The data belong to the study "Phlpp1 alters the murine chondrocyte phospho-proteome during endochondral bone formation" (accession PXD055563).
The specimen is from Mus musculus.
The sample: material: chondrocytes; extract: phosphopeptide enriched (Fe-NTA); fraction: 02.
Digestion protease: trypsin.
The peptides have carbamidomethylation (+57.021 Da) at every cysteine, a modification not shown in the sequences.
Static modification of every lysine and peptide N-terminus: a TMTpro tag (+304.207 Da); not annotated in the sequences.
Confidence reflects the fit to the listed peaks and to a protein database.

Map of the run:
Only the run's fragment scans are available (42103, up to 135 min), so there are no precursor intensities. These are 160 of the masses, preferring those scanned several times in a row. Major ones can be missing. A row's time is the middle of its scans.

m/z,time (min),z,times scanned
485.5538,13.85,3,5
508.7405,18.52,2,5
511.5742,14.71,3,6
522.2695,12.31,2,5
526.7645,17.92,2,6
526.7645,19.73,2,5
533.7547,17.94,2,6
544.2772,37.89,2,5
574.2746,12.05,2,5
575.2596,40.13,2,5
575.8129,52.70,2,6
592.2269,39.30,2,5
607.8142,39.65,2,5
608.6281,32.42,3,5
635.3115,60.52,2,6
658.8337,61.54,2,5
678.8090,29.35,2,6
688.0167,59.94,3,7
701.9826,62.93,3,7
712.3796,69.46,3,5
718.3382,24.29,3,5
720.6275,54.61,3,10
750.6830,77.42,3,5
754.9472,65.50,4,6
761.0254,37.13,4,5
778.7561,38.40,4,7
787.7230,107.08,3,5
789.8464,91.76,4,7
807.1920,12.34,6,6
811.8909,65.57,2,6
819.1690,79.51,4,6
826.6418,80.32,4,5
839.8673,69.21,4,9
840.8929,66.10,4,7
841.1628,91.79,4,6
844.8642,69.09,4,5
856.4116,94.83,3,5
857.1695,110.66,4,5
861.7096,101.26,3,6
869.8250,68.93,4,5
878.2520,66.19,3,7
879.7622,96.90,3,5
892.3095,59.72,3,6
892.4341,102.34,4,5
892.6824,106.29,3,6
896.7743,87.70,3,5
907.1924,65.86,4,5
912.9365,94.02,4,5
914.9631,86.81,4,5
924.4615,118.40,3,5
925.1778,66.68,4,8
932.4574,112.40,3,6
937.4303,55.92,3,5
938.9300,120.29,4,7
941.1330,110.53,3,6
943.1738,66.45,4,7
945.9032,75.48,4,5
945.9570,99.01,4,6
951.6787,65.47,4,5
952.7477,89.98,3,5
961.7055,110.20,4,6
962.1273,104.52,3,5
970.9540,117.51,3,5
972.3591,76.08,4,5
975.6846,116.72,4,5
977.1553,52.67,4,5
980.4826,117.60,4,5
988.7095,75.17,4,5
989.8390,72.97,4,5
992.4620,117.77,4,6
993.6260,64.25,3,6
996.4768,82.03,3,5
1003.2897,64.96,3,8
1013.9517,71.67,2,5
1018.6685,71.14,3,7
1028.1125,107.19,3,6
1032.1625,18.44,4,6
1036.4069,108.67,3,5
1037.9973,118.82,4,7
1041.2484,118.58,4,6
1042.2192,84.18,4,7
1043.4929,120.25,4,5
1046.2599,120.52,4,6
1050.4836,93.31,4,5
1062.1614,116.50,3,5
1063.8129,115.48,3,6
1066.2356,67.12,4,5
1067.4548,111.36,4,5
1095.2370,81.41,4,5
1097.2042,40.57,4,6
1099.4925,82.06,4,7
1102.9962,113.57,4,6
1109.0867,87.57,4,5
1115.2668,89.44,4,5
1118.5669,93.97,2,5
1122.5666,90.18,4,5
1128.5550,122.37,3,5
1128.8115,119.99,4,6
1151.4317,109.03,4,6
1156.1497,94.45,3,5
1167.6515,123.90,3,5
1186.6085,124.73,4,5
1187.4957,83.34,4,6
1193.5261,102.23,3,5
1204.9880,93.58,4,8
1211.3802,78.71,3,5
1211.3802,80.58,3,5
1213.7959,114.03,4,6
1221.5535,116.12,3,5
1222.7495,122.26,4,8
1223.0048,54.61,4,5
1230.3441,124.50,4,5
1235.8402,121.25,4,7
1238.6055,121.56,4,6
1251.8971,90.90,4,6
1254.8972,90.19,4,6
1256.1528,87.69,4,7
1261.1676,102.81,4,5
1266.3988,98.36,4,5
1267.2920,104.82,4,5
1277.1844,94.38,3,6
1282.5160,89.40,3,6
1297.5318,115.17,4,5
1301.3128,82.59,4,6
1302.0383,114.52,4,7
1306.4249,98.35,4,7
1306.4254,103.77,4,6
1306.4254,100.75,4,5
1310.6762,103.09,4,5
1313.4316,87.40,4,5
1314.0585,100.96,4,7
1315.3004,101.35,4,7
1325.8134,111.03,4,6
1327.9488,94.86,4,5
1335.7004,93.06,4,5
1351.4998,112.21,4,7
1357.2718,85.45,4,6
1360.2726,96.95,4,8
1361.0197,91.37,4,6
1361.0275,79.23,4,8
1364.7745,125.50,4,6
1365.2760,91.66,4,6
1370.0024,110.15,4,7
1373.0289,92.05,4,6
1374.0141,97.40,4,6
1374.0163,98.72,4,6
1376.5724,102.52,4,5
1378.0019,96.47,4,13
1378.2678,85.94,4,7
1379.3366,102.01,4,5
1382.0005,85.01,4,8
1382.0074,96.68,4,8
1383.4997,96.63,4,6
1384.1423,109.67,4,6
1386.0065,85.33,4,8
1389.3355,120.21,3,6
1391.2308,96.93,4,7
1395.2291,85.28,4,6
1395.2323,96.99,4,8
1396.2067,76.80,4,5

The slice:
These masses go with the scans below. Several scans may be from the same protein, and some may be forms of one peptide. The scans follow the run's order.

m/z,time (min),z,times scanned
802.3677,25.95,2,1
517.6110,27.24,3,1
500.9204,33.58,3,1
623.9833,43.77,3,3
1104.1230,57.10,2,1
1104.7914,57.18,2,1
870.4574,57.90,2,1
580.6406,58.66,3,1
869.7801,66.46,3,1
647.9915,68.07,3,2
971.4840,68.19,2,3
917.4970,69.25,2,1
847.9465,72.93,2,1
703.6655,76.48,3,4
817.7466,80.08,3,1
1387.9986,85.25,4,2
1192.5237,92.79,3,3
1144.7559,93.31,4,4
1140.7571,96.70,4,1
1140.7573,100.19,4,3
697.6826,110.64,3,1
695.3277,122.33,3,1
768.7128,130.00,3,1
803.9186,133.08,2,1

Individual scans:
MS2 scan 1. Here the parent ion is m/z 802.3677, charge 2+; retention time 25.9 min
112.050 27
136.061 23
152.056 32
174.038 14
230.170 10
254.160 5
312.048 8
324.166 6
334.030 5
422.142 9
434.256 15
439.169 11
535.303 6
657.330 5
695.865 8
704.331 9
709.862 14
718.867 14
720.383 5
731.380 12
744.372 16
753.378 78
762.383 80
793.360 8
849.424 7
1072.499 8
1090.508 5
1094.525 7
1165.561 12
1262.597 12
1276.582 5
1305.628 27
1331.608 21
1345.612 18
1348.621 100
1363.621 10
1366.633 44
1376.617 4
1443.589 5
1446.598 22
Interpretation: ETGQETSGAPRS(+79.97)
Reliability: very high
Assigned peaks: y3-17 at 422.142, b1 at 434.256, y3 at 439.169, b2 at 535.303, y7-98 at 657.330, b11(2+) at 709.862, b4 at 720.383, prec-98(2+) at 753.378, prec-18(2+) at 793.360, b5 at 849.424, y11-98 at 1072.499, b8 at 1094.525, b9 at 1165.561

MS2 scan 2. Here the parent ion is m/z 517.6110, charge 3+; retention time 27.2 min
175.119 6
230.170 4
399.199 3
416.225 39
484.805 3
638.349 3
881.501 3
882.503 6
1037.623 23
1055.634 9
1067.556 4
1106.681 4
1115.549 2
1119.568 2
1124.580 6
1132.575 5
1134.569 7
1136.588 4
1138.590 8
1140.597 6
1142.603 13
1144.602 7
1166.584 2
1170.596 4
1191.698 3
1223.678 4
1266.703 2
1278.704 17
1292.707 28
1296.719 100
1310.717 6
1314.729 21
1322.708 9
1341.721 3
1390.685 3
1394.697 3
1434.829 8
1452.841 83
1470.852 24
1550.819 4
Interpretation: SGSKS(+79.97)PGSR
Reliability: very high
Assigned peaks: y1 at 175.119, y4-17 at 399.199, y4 at 416.225, b4(2+) at 484.805, b5-98 at 1037.623, b7-98 at 1191.698, prec at 1550.819

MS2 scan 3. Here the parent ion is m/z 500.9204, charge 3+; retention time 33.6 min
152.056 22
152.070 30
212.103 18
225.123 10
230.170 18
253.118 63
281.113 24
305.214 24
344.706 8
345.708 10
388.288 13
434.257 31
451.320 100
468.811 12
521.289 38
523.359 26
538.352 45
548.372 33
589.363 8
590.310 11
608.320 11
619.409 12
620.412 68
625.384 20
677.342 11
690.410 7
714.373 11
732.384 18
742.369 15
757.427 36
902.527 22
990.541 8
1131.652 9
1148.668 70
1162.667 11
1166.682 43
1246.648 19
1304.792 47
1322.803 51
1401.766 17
Interpretation: ESSS(+79.97)TSSK
Reliability: low
Also possible: ESSST(+79.97)SSK (very low)
Assigned peaks (top candidate): cleaved tag at 305.214, b1 at 434.257, y1 at 451.320, b2 at 521.289, y2 at 538.352, b3-18 at 590.310, b3 at 608.320, y3 at 625.384, b4-98 at 677.342

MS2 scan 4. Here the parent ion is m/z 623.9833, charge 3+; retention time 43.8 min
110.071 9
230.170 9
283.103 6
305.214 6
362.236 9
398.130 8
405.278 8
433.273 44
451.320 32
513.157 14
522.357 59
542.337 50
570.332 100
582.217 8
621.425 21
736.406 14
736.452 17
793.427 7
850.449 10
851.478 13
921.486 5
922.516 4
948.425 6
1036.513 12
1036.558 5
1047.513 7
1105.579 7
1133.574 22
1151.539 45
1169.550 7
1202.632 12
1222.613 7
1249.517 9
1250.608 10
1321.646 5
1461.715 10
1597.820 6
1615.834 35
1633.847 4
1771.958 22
Interpretation: GAHPS(+79.97)GGADDVAK
Reliability: very high
Assigned peaks: imm(H) at 110.071, cleaved tag at 305.214, b1 at 362.236, a2 at 405.278, b2 at 433.273, y1 at 451.320, y2 at 522.357, a3 at 542.337, b3 at 570.332, y3 at 621.425, b5-98 at 736.406, y4 at 736.452, b6-98 at 793.427, b7-98 at 850.449, y5 at 851.478, b8-98 at 921.486, y6 at 922.516, b7 at 948.425, b9-98 at 1036.513, y8 at 1036.558, y9-98 at 1105.579, b10-98 at 1151.539, y10-98 at 1202.632, b10 at 1249.517, b11-98 at 1250.608, b12-98 at 1321.646

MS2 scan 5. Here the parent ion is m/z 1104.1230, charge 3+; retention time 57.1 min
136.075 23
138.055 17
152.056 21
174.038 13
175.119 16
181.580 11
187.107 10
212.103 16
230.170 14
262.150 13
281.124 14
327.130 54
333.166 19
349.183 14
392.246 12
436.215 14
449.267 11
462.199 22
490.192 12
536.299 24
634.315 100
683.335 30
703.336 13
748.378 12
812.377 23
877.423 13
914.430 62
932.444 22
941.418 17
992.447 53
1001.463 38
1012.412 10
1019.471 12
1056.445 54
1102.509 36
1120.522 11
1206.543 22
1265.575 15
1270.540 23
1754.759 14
Interpretation: SGSM(+15.99)EEDVDTSPGGDYYTSPNS(+79.97)PTSSSR
Reliability: very high
Assigned peaks: imm(Y) at 136.075, y1 at 175.119, int PN at 212.103, y2 at 262.150, int PGGD at 327.130, y3 at 349.183, b1 at 392.246, y4 at 436.215, b2 at 449.267, int PGGDY at 490.192, b3 at 536.299, y6 at 634.315, b4 at 683.335, y7-98 at 703.336, b5-64 at 748.378, b5 at 812.377, b6-64 at 877.423, y9-98 at 914.430, b6 at 941.418, b7-64 at 992.447, y10-98 at 1001.463, y9 at 1012.412, b7 at 1056.445, y11-98 at 1102.509, b9-64 at 1206.543, y12-98 at 1265.575, b9 at 1270.540, y17-98 at 1754.759

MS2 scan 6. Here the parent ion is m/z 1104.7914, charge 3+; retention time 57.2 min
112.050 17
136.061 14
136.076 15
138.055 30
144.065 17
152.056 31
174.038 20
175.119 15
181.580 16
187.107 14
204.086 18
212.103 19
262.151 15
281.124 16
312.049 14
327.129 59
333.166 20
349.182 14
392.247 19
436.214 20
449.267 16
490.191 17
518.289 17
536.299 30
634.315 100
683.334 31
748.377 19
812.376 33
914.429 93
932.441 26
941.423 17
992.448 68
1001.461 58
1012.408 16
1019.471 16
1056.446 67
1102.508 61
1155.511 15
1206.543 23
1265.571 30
Interpretation: SGSM(+15.99)EEDVDTSPGGDYYTSPNS(+79.97)PTSSSR as its M+2 isotope
Reliability: high
Assigned peaks: imm(Y) at 136.076, y1 at 175.119, int PN at 212.103, y2 at 262.151, int PGGD at 327.129, y3 at 349.182, b1 at 392.247, y4 at 436.214, b2 at 449.267, int PGGDY at 490.191, b3-18 at 518.289, b3 at 536.299, y6 at 634.315, b4 at 683.334, b5-64 at 748.377, b5 at 812.376, y9-98 at 914.429, b6 at 941.423, b7-64 at 992.448, y10-98 at 1001.461, y9 at 1012.408, b7 at 1056.446, y11-98 at 1102.508, b8 at 1155.511, b9-64 at 1206.543, y12-98 at 1265.571

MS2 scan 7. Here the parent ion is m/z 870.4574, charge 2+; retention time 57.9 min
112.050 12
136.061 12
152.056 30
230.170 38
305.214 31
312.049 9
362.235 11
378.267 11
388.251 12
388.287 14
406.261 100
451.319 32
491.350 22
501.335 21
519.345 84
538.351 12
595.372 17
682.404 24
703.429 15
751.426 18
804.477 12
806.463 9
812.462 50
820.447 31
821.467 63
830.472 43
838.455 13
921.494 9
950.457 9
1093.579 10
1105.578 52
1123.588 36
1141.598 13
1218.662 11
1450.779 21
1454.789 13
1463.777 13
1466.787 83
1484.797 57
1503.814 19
Interpretation: TLPSTSS(+79.97)SGSK
Reliability: high
Also possible: TLPSTS(+79.97)SSGSK (very low)
Assigned peaks (top candidate): cleaved tag at 305.214, a1 at 378.267, b1 at 406.261, y1 at 451.319, a2 at 491.350, b2-18 at 501.335, b2 at 519.345, y2 at 538.351, y3 at 595.372, y4 at 682.404, b4 at 703.429, y5-98 at 751.426, b5 at 804.477, prec-98(2+) at 821.467, y6-98 at 838.455, y9-98 at 1123.588

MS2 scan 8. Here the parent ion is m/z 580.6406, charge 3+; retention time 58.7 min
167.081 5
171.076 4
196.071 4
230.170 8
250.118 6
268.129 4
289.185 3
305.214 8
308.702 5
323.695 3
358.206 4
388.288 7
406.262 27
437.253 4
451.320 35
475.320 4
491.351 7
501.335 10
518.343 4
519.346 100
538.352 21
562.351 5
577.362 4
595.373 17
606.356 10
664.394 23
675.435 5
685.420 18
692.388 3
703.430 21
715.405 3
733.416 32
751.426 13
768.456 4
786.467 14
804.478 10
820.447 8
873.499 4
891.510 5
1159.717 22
Same neutral mass as scan 7, in a different charge state. A modification may sit on another residue here, which would move the fragments between the two sites. Recurring here: that scan's b1, b2, b4, b5, y1, y2 and y3.
Interpretation: TLPSTSSS(+79.97)GSK
Reliability: moderate
Also possible: TLPSTSS(+79.97)SGSK (very low)
Assigned peaks (top candidate): y3-18(2+) at 289.185, cleaved tag at 305.214, b1 at 406.262, y1 at 451.320, a2 at 491.351, b2-18 at 501.335, b2 at 519.346, y2 at 538.352, y3-18 at 577.362, y3 at 595.373, y4-98 at 664.394, a4 at 675.435, b4-18 at 685.420, b4 at 703.430, y5-98 at 751.426, b5-18 at 786.467, b5 at 804.478, b6-18 at 873.499, b6 at 891.510

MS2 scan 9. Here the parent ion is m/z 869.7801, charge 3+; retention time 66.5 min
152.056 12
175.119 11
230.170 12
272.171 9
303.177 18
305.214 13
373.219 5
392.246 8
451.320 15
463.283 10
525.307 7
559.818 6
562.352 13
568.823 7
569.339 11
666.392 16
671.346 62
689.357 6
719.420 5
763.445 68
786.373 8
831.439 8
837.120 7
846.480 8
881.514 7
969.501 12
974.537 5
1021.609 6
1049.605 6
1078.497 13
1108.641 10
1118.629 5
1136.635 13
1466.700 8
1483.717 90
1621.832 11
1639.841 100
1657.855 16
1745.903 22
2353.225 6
Interpretation: RFSVSPASPSSQQT(+79.97)PPPVTPR
Reliability: high
Assigned peaks: y1 at 175.119, y2 at 272.171, cleaved tag at 305.214, y3 at 373.219, b7(2+) at 525.307, b8-18(2+) at 559.818, b8(2+) at 568.823, y5 at 569.339, y6 at 666.392, y7 at 763.445, prec-98(3+) at 837.120, y8-98 at 846.480, b5 at 881.514, y9-98 at 974.537, a7 at 1021.609, b7 at 1049.605, a8 at 1108.641, b8-18 at 1118.629, b8 at 1136.635

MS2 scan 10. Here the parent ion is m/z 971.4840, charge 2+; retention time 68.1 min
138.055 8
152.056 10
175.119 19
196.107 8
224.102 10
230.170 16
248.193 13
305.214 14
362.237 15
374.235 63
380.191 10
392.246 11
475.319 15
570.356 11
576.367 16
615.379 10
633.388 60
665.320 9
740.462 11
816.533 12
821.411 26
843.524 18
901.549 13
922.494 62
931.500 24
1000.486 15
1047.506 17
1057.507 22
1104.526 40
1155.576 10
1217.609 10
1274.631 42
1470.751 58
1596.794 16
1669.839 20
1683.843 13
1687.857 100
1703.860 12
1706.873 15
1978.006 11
Interpretation: S(+79.97)PVGLGPEGVSSASSAR
Reliability: very high
Assigned peaks: y1 at 175.119, cleaved tag at 305.214, b3-98 at 570.356, y7 at 665.320, b5-98 at 740.462, y9 at 821.411, prec-98(2+) at 922.494, y11 at 1047.506, y12 at 1104.526, y13 at 1217.609, y14 at 1274.631, y16 at 1470.751

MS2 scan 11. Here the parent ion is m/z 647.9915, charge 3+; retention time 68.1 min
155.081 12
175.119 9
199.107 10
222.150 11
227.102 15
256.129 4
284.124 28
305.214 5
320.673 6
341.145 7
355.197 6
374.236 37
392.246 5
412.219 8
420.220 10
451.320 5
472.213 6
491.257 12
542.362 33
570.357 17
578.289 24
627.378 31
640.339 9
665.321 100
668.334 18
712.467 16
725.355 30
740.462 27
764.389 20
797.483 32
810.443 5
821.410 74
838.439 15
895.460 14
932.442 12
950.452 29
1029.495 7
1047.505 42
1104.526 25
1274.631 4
The same neutral mass as scan 10, in a different charge state and at about the same time. Recurring here: scan 10's y1, y7, y9, y11, y12 and y14.
Interpretation: S(+79.97)PVGLGPEGVSSASSAR
Reliability: very high
Assigned peaks: int GP at 155.081, y1 at 175.119, int PE-28 at 199.107, int PE at 227.102, int GPE at 284.124, cleaved tag at 305.214, int GPEG at 341.145, y4 at 420.220, b1 at 472.213, y5 at 491.257, b3-98 at 570.357, y6 at 578.289, b4-98 at 627.378, a3 at 640.339, y7 at 665.321, b3 at 668.334, b4 at 725.355, b5-98 at 740.462, y8 at 764.389, b6-98 at 797.483, a5 at 810.443, y9 at 821.410, b5 at 838.439, b6 at 895.460, y10-18 at 932.442, y10 at 950.452, y11-18 at 1029.495, y11 at 1047.505, y12 at 1104.526, y14 at 1274.631

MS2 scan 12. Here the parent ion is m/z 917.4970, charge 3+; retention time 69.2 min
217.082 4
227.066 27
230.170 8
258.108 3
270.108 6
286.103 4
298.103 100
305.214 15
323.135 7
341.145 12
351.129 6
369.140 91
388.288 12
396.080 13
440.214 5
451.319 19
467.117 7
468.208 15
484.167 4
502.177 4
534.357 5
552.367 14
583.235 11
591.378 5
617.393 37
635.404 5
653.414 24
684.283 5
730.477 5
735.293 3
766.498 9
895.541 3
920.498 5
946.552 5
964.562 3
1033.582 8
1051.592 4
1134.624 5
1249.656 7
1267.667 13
Interpretation: KGSLSSVT(+79.97)PSPTPENEK
Reliability: very low
Also possible: KGSLSSVTPSPT(+79.97)PENEK (very low); KGSLSSVTPS(+79.97)PTPENEK (very low)
Assigned peaks (top candidate): cleaved tag at 305.214, y1 at 451.319, y5 at 920.498

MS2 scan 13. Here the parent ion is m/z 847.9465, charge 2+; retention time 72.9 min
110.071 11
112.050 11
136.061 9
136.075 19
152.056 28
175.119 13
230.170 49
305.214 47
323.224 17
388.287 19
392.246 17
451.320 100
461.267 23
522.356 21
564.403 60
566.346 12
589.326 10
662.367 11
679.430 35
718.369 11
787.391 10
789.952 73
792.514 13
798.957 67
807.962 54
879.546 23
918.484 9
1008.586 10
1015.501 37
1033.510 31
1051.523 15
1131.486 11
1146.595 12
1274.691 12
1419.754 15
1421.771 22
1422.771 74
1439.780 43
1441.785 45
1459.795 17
Interpretation: SS(+79.97)QESLDIK
Reliability: very high
Assigned peaks: cleaved tag at 305.214, b1 at 392.246, y1 at 451.320, b2-98 at 461.267, y2 at 564.403, b3-98 at 589.326, y3 at 679.430, b4-98 at 718.369, y4 at 792.514, prec-98(2+) at 798.957, y5 at 879.546, b6-98 at 918.484, y6 at 1008.586, b7-98 at 1033.510, b7 at 1131.486, b8-98 at 1146.595

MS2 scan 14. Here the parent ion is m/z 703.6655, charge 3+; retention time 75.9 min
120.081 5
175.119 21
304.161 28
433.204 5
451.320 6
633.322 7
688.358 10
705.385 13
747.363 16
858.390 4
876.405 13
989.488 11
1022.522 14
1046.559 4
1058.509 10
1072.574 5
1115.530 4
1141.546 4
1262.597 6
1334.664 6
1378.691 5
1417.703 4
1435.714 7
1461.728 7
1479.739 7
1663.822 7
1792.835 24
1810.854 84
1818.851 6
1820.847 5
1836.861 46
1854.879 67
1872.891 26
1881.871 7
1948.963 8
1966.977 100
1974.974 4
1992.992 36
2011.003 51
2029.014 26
Interpretation: ERDFTS(+79.97)LENTVEER
Reliability: high
Also possible: ERDFT(+79.97)SLENTVEER (very low)
Assigned peaks (top candidate): imm(F) at 120.081, y1 at 175.119, y2 at 304.161, y3 at 433.204, y5 at 633.322, b3-17 at 688.358, b3 at 705.385, y6 at 747.363, y7-18 at 858.390, y7 at 876.405, y8 at 989.488, b6-98 at 1022.522, y9-98 at 1058.509, b9-98 at 1378.691, b10-98 at 1479.739

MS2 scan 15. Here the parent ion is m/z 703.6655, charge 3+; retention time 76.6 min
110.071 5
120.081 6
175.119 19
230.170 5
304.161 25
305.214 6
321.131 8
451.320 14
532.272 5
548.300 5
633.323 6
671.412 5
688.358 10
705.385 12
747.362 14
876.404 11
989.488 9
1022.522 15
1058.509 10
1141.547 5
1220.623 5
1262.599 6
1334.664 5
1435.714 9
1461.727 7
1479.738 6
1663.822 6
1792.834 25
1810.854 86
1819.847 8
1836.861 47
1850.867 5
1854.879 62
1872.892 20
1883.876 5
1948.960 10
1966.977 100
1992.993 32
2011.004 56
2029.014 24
The same precursor as scan 14. Recurring here: scan 14's b3, y1, y2, y5, y6, y7 and y8.
Interpretation: ERDFTS(+79.97)LENTVEER
Reliability: high
Also possible: ERDFT(+79.97)SLENTVEER (very low)
Assigned peaks (top candidate): imm(F) at 120.081, y1 at 175.119, y2 at 304.161, cleaved tag at 305.214, y4 at 532.272, y5 at 633.323, b3-17 at 688.358, b3 at 705.385, y6 at 747.362, y7 at 876.404, y8 at 989.488, b6-98 at 1022.522, y9-98 at 1058.509, b10-98 at 1479.738

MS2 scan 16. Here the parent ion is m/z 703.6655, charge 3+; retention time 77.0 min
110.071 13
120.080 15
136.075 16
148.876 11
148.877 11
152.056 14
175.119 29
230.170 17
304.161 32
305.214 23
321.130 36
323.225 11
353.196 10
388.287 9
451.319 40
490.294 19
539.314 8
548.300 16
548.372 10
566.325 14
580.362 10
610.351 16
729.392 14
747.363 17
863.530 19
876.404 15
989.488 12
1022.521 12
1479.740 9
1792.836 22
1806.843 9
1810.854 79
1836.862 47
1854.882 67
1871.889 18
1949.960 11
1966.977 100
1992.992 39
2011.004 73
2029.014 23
The same precursor as scan 14. The peaks in common include scan 14's y1, y2, y6, y7 and y8.
Interpretation: ERDFTS(+79.97)LENTVEER
Reliability: low
Also possible: ERDFT(+79.97)SLENTVEER (low)
Assigned peaks (top candidate): imm(F) at 120.080, y1 at 175.119, y2 at 304.161, cleaved tag at 305.214, b3(2+) at 353.196, y6 at 747.363, y7 at 876.404, y8 at 989.488, b6-98 at 1022.521, b10-98 at 1479.740

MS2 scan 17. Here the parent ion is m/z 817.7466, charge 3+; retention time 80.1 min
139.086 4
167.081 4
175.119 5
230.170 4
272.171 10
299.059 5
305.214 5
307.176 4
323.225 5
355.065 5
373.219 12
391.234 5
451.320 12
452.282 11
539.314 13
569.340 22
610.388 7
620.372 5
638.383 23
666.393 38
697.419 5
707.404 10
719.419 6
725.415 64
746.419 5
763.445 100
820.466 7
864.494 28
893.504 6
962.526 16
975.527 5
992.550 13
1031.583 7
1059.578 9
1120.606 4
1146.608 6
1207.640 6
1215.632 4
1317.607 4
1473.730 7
Against scan 9, the neutral mass is about 156.10 Da lighter. The peaks in common include that scan's y1, y2, y3, y5, y6 and y7. Moved by the same mass: scan 9's b5 to 725.415 (b4 here), b7 to 893.504 (b6 here).
Interpretation: FSVSPAS(+79.97)PSSQQTPPPVTPR
Reliability: high
Assigned peaks: y1 at 175.119, y2 at 272.171, cleaved tag at 305.214, y3 at 373.219, int PPPV at 391.234, b1 at 452.282, b2 at 539.314, y5 at 569.340, a3 at 610.388, b3-18 at 620.372, b3 at 638.383, y6 at 666.393, a4 at 697.419, b4-18 at 707.404, b4 at 725.415, y7-17 at 746.419, y7 at 763.445, y8 at 864.494, b6 at 893.504, b7-98 at 962.526, y9-17 at 975.527, y9 at 992.550, b8-98 at 1059.578, y10 at 1120.606, b9-98 at 1146.608, y11 at 1207.640

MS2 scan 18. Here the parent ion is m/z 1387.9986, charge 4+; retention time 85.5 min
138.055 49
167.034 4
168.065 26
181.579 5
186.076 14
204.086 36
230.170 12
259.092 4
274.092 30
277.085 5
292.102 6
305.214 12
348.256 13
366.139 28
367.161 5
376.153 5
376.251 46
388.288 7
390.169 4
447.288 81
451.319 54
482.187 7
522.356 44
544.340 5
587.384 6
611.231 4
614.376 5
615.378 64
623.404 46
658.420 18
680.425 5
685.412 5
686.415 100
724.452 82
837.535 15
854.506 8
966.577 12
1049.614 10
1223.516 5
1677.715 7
Interpretation: none found

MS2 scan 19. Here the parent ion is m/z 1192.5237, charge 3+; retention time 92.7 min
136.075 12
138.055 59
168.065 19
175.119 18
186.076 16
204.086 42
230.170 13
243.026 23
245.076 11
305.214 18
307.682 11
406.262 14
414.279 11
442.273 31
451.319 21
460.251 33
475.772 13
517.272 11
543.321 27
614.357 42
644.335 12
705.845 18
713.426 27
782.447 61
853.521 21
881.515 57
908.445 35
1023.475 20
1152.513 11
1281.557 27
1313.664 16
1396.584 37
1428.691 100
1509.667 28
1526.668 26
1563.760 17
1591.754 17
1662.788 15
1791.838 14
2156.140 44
Interpretation: THAVS(+79.97)VSETDDYAEIIDEEDTYTM(+15.99)PSTR
Reliability: low
Also possible: THAVSVS(+79.97)ETDDYAEIIDEEDTYTM(+15.99)PSTR (very low); THAVSVSET(+79.97)DDYAEIIDEEDTYTM(+15.99)PSTR (very low)
Assigned peaks (top candidate): imm(Y) at 136.075, y1 at 175.119, int DE at 245.076, cleaved tag at 305.214, b3(2+) at 307.682, b1 at 406.262, y4 at 460.251, b2 at 543.321, b3 at 614.357, y6-64 at 644.335, b4 at 713.426, b5-98 at 782.447, b6-98 at 881.515, y8-64 at 908.445, y9-64 at 1023.475, y10-64 at 1152.513, y11-64 at 1281.557, b10-98 at 1313.664, y12-64 at 1396.584, b11-98 at 1428.691, b24-98(2+) at 1509.667, b11 at 1526.668, b12-98 at 1591.754, b13-98 at 1662.788, b14-98 at 1791.838

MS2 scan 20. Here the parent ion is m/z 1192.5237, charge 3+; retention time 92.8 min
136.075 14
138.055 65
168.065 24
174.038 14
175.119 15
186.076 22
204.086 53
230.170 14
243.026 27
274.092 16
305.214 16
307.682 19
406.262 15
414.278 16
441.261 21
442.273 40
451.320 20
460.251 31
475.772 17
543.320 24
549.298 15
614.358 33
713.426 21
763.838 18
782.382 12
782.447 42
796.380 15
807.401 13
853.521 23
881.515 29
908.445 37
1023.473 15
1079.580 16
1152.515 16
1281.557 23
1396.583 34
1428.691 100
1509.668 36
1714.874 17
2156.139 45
Interpretation: THAVS(+79.97)VSETDDYAEIIDEEDTYTM(+15.99)PSTR
Reliability: high
Also possible: THAVSVS(+79.97)ETDDYAEIIDEEDTYTM(+15.99)PSTR (very low)
Assigned peaks (top candidate): imm(Y) at 136.075, y1 at 175.119, cleaved tag at 305.214, b3(2+) at 307.682, b1 at 406.262, b6-98(2+) at 441.261, y4 at 460.251, b2 at 543.320, b8-98(2+) at 549.298, b3 at 614.358, b4 at 713.426, b11(2+) at 763.838, b5-98 at 782.447, b12-98(2+) at 796.380, y7-64 at 807.401, b6-98 at 881.515, y8-64 at 908.445, y9-64 at 1023.473, y10-64 at 1152.515, y11-64 at 1281.557, y12-64 at 1396.583, b11-98 at 1428.691, b24-98(2+) at 1509.668

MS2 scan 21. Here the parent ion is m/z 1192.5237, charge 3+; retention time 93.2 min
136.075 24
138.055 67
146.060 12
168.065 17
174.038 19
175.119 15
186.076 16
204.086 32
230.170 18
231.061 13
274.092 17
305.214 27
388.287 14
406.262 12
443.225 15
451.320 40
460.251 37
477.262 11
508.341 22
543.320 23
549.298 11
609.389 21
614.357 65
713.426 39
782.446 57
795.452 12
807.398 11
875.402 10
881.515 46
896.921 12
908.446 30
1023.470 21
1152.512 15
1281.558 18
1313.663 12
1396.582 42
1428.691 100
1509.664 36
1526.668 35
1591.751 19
The same precursor as scan 20 and at about the same time. The peaks in common include that scan's b1, b2, b3, b4, y1 and y4.
Interpretation: THAVS(+79.97)VSETDDYAEIIDEEDTYTM(+15.99)PSTR
Reliability: low
Also possible: THAVSVS(+79.97)ETDDYAEIIDEEDTYTM(+15.99)PSTR (low)
Assigned peaks (top candidate): imm(Y) at 136.075, y1 at 175.119, int DD at 231.061, cleaved tag at 305.214, b1 at 406.262, y4-17 at 443.225, y4 at 460.251, b2 at 543.320, b8-98(2+) at 549.298, b3 at 614.357, b4 at 713.426, b5-98 at 782.446, y7-64 at 807.398, b6-98 at 881.515, y8-64 at 908.446, y9-64 at 1023.470, y10-64 at 1152.512, y11-64 at 1281.558, b10-98 at 1313.663, y12-64 at 1396.582, b11-98 at 1428.691, b24-98(2+) at 1509.664, b11 at 1526.668, b12-98 at 1591.751

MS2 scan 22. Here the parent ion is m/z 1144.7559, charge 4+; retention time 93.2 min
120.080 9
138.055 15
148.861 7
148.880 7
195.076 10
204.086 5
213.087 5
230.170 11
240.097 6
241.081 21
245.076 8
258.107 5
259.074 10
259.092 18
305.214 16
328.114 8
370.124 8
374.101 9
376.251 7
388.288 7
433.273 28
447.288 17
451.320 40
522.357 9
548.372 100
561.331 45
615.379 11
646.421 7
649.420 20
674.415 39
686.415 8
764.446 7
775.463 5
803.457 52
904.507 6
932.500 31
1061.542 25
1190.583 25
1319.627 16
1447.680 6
Interpretation: QQLEEEEEQFS(+79.97)GVQM(+15.99)DENVLNANSEEEM(+15.99)EDTPK
Reliability: low
Also possible: QQLEEEEEQFSGVQM(+15.99)DENVLNANS(+79.97)EEEM(+15.99)EDTPK (low)
Assigned peaks (top candidate): imm(F) at 120.080, int EQ-18 at 240.097, int EE-18 at 241.081, int DE at 245.076, int EQ at 258.107, int EE at 259.092, cleaved tag at 305.214, b1 at 433.273, y1 at 451.320, y2 at 548.372, b2 at 561.331, a3 at 646.421, y3 at 649.420, b3 at 674.415, y4 at 764.446, a4 at 775.463, b4 at 803.457, a5 at 904.507, b5 at 932.500, b6 at 1061.542, b7 at 1190.583, b8 at 1319.627, b9 at 1447.680

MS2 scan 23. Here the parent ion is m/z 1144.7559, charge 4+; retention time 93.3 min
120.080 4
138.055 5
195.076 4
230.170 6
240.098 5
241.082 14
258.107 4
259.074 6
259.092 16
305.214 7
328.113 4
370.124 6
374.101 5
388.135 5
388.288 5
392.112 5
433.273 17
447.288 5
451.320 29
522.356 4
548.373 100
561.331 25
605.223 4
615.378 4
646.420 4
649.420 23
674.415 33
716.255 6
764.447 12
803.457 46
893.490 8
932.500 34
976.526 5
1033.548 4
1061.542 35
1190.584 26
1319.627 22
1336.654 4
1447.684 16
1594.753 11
Interpretation: QQLEEEEEQFSGVQM(+15.99)DENVLNANS(+79.97)EEEM(+15.99)EDTPK
Reliability: low
Also possible: QQLEEEEEQFS(+79.97)GVQM(+15.99)DENVLNANSEEEM(+15.99)EDTPK (low)
Assigned peaks (top candidate): imm(F) at 120.080, int EQ-18 at 240.098, int EE-18 at 241.082, int EQ at 258.107, int EE at 259.092, cleaved tag at 305.214, int EEE-18 at 370.124, int M(+15.99)DE-18 at 374.101, int EEE at 388.135, int M(+15.99)DE at 392.112, b1 at 433.273, y1 at 451.320, y2 at 548.373, b2 at 561.331, a3 at 646.420, y3 at 649.420, b3 at 674.415, y4 at 764.447, b4 at 803.457, y5 at 893.490, b5 at 932.500, y6-64 at 976.526, a6 at 1033.548, b6 at 1061.542, b7 at 1190.584, b8 at 1319.627, b9 at 1447.684, b10 at 1594.753

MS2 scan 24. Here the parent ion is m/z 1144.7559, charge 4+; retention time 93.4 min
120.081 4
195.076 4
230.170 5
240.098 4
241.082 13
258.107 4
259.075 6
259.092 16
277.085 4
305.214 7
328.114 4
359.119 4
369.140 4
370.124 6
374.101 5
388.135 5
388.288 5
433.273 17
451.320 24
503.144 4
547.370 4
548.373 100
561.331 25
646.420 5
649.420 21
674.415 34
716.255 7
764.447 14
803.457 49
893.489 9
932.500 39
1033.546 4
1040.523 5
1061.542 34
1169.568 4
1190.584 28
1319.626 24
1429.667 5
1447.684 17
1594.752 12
Interpretation: QQLEEEEEQFS(+79.97)GVQM(+15.99)DENVLNANSEEEM(+15.99)EDTPK
Reliability: low
Also possible: QQLEEEEEQFSGVQM(+15.99)DENVLNANS(+79.97)EEEM(+15.99)EDTPK (low)
Assigned peaks (top candidate): imm(F) at 120.081, int EQ-18 at 240.098, int EE-18 at 241.082, int EQ at 258.107, int EM(+15.99)-18 at 259.075, int EE at 259.092, int EM(+15.99) at 277.085, cleaved tag at 305.214, int DEN at 359.119, int EEE-18 at 370.124, int EEE at 388.135, b1 at 433.273, y1 at 451.320, y2 at 548.373, b2 at 561.331, a3 at 646.420, y3 at 649.420, b3 at 674.415, y4 at 764.447, b4 at 803.457, y5 at 893.489, b5 at 932.500, a6 at 1033.546, y6 at 1040.523, b6 at 1061.542, y7 at 1169.568, b7 at 1190.584, b8 at 1319.626, b9-18 at 1429.667, b9 at 1447.684, b10 at 1594.752

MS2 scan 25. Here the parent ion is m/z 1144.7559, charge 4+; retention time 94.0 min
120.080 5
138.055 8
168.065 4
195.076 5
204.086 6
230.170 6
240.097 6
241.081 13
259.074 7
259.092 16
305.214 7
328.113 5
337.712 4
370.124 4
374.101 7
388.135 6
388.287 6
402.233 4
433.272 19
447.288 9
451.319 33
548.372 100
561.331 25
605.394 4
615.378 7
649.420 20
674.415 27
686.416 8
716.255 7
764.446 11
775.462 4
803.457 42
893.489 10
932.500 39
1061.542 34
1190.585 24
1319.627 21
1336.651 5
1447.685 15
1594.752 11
Interpretation: QQLEEEEEQFSGVQM(+15.99)DENVLNANS(+79.97)EEEM(+15.99)EDTPK
Reliability: low
Also possible: QQLEEEEEQFS(+79.97)GVQM(+15.99)DENVLNANSEEEM(+15.99)EDTPK (low)
Assigned peaks (top candidate): imm(F) at 120.080, int EE-18 at 241.081, int EE at 259.092, cleaved tag at 305.214, int EEE-18 at 370.124, int EEE at 388.135, b1 at 433.272, y1 at 451.319, y2 at 548.372, b2 at 561.331, y3 at 649.420, b3 at 674.415, y4 at 764.446, a4 at 775.462, b4 at 803.457, y5 at 893.489, b5 at 932.500, b6 at 1061.542, b7 at 1190.585, b8 at 1319.627, b9 at 1447.685, b10 at 1594.752

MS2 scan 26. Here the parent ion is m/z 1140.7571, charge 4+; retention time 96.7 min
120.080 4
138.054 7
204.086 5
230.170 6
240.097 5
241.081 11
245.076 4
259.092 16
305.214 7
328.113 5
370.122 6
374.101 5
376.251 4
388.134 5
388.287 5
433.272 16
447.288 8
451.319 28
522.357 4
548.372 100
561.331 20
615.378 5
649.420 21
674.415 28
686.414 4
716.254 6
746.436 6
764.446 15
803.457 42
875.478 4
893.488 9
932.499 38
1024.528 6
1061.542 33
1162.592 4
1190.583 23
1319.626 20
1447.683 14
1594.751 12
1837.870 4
Interpretation: QQLEEEEEQFSGVQM(+15.99)DENVLNANS(+79.97)EEEMEDTPK
Reliability: high
Also possible: QQLEEEEEQFS(+79.97)GVQM(+15.99)DENVLNANSEEEMEDTPK (very low)
Assigned peaks (top candidate): imm(F) at 120.080, int EE-18 at 241.081, int DE at 245.076, int EE at 259.092, cleaved tag at 305.214, int EEE-18 at 370.122, int EEE at 388.134, b1 at 433.272, y1 at 451.319, y2 at 548.372, b2 at 561.331, y3 at 649.420, b3 at 674.415, y4-18 at 746.436, y4 at 764.446, b4 at 803.457, y5-18 at 875.478, y5 at 893.488, b5 at 932.499, y6 at 1024.528, b6 at 1061.542, a7 at 1162.592, b7 at 1190.583, b8 at 1319.626, b9 at 1447.683, b10 at 1594.751, b13 at 1837.870

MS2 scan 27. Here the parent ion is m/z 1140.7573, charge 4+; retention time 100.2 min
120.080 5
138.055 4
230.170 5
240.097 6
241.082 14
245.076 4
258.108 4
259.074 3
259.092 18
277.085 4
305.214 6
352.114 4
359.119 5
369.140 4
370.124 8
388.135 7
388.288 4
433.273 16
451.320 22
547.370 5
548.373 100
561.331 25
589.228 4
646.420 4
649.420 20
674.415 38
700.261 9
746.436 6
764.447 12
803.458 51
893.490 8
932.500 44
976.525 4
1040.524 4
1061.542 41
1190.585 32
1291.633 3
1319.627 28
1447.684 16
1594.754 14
Same precursor as scan 26, but 3 min later. A modification may sit on another residue here, which would move the fragments between the two sites. The peaks in common include that scan's b8, b9, b10, y1, y2, y3, y4 and y5.
Interpretation: QQLEEEEEQFSGVQMDENVLNANS(+79.97)EEEM(+15.99)EDTPK
Reliability: low
Also possible: QQLEEEEEQFS(+79.97)GVQMDENVLNANSEEEM(+15.99)EDTPK (low)
Assigned peaks (top candidate): imm(F) at 120.080, int EQ-18 at 240.097, int EE-18 at 241.082, int DE at 245.076, int EQ at 258.108, int EM(+15.99)-18 at 259.074, int EE at 259.092, int EM(+15.99) at 277.085, cleaved tag at 305.214, int DEN at 359.119, int EEE-18 at 370.124, int EEE at 388.135, b1 at 433.273, y1 at 451.320, y2 at 548.373, b2 at 561.331, a3 at 646.420, y3 at 649.420, b3 at 674.415, y4-18 at 746.436, y4 at 764.447, b4 at 803.458, y5 at 893.490, b5 at 932.500, y6-64 at 976.525, y6 at 1040.524, b6 at 1061.542, b7 at 1190.585, a8 at 1291.633, b8 at 1319.627, b9 at 1447.684, b10 at 1594.754

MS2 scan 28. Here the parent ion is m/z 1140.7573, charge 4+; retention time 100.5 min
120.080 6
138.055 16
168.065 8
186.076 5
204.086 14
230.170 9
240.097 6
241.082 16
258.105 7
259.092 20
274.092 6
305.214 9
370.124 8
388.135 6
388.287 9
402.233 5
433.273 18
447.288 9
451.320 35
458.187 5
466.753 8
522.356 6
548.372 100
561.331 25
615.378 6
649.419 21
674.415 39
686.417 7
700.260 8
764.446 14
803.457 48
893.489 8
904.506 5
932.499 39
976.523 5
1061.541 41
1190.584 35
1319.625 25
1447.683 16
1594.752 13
Interpretation: QQLEEEEEQFSGVQMDENVLNANS(+79.97)EEEM(+15.99)EDTPK
Reliability: low
Also possible: QQLEEEEEQFS(+79.97)GVQMDENVLNANSEEEM(+15.99)EDTPK (very low); QQLEEEEEQFSGVQM(+15.99)DENVLNANS(+79.97)EEEMEDTPK (very low)
Assigned peaks (top candidate): imm(F) at 120.080, int EE-18 at 241.082, int EE at 259.092, cleaved tag at 305.214, int EEE-18 at 370.124, int EEE at 388.135, b1 at 433.273, y1 at 451.320, int DENV at 458.187, y2 at 548.372, b2 at 561.331, y3 at 649.419, b3 at 674.415, y4 at 764.446, b4 at 803.457, y5 at 893.489, a5 at 904.506, b5 at 932.499, y6-64 at 976.523, b6 at 1061.541, b7 at 1190.584, b8 at 1319.625, b9 at 1447.683, b10 at 1594.752

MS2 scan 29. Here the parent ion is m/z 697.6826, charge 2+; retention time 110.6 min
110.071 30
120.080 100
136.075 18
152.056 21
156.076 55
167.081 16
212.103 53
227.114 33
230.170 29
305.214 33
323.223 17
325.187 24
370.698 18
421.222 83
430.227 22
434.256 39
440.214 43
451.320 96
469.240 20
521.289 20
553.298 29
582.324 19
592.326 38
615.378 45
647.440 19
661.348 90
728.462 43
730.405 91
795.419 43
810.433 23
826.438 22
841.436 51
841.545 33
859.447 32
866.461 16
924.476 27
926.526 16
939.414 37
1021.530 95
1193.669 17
Interpretation: unassigned

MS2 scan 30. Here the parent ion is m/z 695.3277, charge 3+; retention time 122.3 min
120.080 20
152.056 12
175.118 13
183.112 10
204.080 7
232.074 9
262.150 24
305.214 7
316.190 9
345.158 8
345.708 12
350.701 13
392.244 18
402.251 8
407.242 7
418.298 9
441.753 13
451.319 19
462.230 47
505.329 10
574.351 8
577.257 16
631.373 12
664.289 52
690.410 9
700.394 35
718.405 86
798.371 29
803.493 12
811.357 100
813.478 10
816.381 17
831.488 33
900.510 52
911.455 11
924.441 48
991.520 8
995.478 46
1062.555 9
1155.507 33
Interpretation: SLS(+79.97)GSLCALFSDAESR
Reliability: very high
Assigned peaks: imm(F) at 120.080, y1 at 175.118, int CA-28 at 204.080, int CA at 232.074, y2 at 262.150, cleaved tag at 305.214, int LCA at 345.158, b1 at 392.244, y4 at 462.230, b2 at 505.329, b3-98 at 574.351, y5 at 577.257, b4-98 at 631.373, y6 at 664.289, b5-98 at 718.405, b5-18 at 798.371, y7 at 811.357, b5 at 816.381, b6-98 at 831.488, b6-18 at 911.455, y8 at 924.441, b7-98 at 991.520, y9 at 995.478, b8-98 at 1062.555, y10 at 1155.507

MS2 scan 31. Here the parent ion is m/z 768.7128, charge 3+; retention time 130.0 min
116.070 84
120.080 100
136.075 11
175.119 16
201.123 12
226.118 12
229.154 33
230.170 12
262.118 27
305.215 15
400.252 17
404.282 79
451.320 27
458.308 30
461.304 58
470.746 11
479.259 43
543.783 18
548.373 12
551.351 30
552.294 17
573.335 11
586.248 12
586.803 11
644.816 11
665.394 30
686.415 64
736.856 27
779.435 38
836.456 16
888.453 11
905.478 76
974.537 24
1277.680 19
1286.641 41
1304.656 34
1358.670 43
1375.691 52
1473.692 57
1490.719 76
Interpretation: VFNNGS(+79.97)PTSNADFNLILP
Reliability: high
Assigned peaks: y1 at 116.070, imm(F) at 120.080, y2 at 229.154, int FN at 262.118, cleaved tag at 305.215, b1 at 404.282, b2 at 551.351, int PTSNAD at 586.248, b3 at 665.394, b4 at 779.435, b5 at 836.456, b6-98 at 905.478, b10-98 at 1304.656, b11-98 at 1375.691, b12-98 at 1490.719

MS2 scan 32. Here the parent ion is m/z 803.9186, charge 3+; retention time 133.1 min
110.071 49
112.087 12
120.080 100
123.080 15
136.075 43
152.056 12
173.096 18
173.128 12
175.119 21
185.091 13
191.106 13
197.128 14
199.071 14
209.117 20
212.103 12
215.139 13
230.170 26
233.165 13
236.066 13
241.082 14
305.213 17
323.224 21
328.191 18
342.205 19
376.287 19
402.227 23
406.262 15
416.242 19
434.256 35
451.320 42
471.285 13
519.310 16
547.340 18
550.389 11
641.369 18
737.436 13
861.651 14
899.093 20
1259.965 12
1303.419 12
Interpretation: unidentified

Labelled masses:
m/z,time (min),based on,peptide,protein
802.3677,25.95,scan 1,ETGQETSGAPRS(+79.97),Ccnt2
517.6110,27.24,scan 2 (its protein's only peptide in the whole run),SGSKS(+79.97)PGSR,Hjurp (rests on one peptide)
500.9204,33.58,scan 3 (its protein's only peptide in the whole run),ESSS(+79.97)TSSK (site uncertain),Il16 (rests on one peptide)
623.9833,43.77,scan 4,GAHPS(+79.97)GGADDVAK,Ckap4
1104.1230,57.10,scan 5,SGSM(+15.99)EEDVDTSPGGDYYTSPNS(+79.97)PTSSSR,Nfic
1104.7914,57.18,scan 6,SGSM(+15.99)EEDVDTSPGGDYYTSPNS(+79.97)PTSSSR as its M+2 isotope,Nfic
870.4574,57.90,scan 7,TLPSTSS(+79.97)SGSK (site uncertain),Nfic
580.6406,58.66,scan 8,TLPSTSSS(+79.97)GSK (site uncertain),Nfic
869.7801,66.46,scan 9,RFSVSPASPSSQQT(+79.97)PPPVTPR,Dock1
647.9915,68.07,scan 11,S(+79.97)PVGLGPEGVSSASSAR,Ccnt2 (or a close relative)
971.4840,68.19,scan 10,S(+79.97)PVGLGPEGVSSASSAR,Ccnt2 (or a close relative)
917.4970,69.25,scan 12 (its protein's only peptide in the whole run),KGSLSSVT(+79.97)PSPTPENEK (only a guess),"Apbb2, if the peptide is right (rests on one peptide)"
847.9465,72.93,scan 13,SS(+79.97)QESLDIK,Rps6kc1
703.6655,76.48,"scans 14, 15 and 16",ERDFTS(+79.97)LENTVEER (site uncertain),Ckap4
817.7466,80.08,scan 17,FSVSPAS(+79.97)PSSQQTPPPVTPR,Dock1
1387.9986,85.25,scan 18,unassigned,-
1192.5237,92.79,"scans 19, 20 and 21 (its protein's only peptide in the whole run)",THAVS(+79.97)VSETDDYAEIIDEEDTYTM(+15.99)PSTR (site uncertain),Ptk2 (rests on one peptide)
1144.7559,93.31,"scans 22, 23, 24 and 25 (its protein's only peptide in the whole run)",QQLEEEEEQFS(+79.97)GVQM(+15.99)DENVLNANSEEEM(+15.99)EDTPK (site uncertain),Dnajc21 (rests on one peptide)
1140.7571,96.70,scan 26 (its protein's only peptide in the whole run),QQLEEEEEQFSGVQM(+15.99)DENVLNANS(+79.97)EEEMEDTPK (site uncertain),Dnajc21 (rests on one peptide)
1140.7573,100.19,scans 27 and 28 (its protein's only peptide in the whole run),QQLEEEEEQFSGVQMDENVLNANS(+79.97)EEEM(+15.99)EDTPK (site uncertain),Dnajc21 (rests on one peptide)
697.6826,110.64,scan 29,unassigned,-
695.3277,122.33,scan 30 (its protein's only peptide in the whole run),SLS(+79.97)GSLCALFSDAESR,Eif2b4 (rests on one peptide)
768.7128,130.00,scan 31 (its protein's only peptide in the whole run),VFNNGS(+79.97)PTSNADFNLILP,Akap7 (rests on one peptide)
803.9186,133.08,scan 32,unassigned,-

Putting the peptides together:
- Scans 1, 10 and 11: 2 peptides of Isoform 2 of Cyclin-T2 (Ccnt2, Q7TQK0-2). These scans cover residues 596-612 and 646-657 of its 657 residues. 1 of the peptides could also come from a close relative.
- Scans 4, 14, 15 and 16: 2 peptides of Cytoskeleton-associated protein 4 (Ckap4, Q8BMK4). These scans cover residues 22-34 and 206-219 of its 575 residues.
- Scans 5, 6, 7 and 8: 2 peptides of Nuclear factor 1 C-type (Nfic, P70255). These scans cover residues 270-280 and 284-311 of its 439 residues.
- Scans 9 and 17: 2 peptides of Dedicator of cytokinesis protein 1 (Dock1, Q8BUR4). These scans cover residues 1754-1774 of its 1865 residues.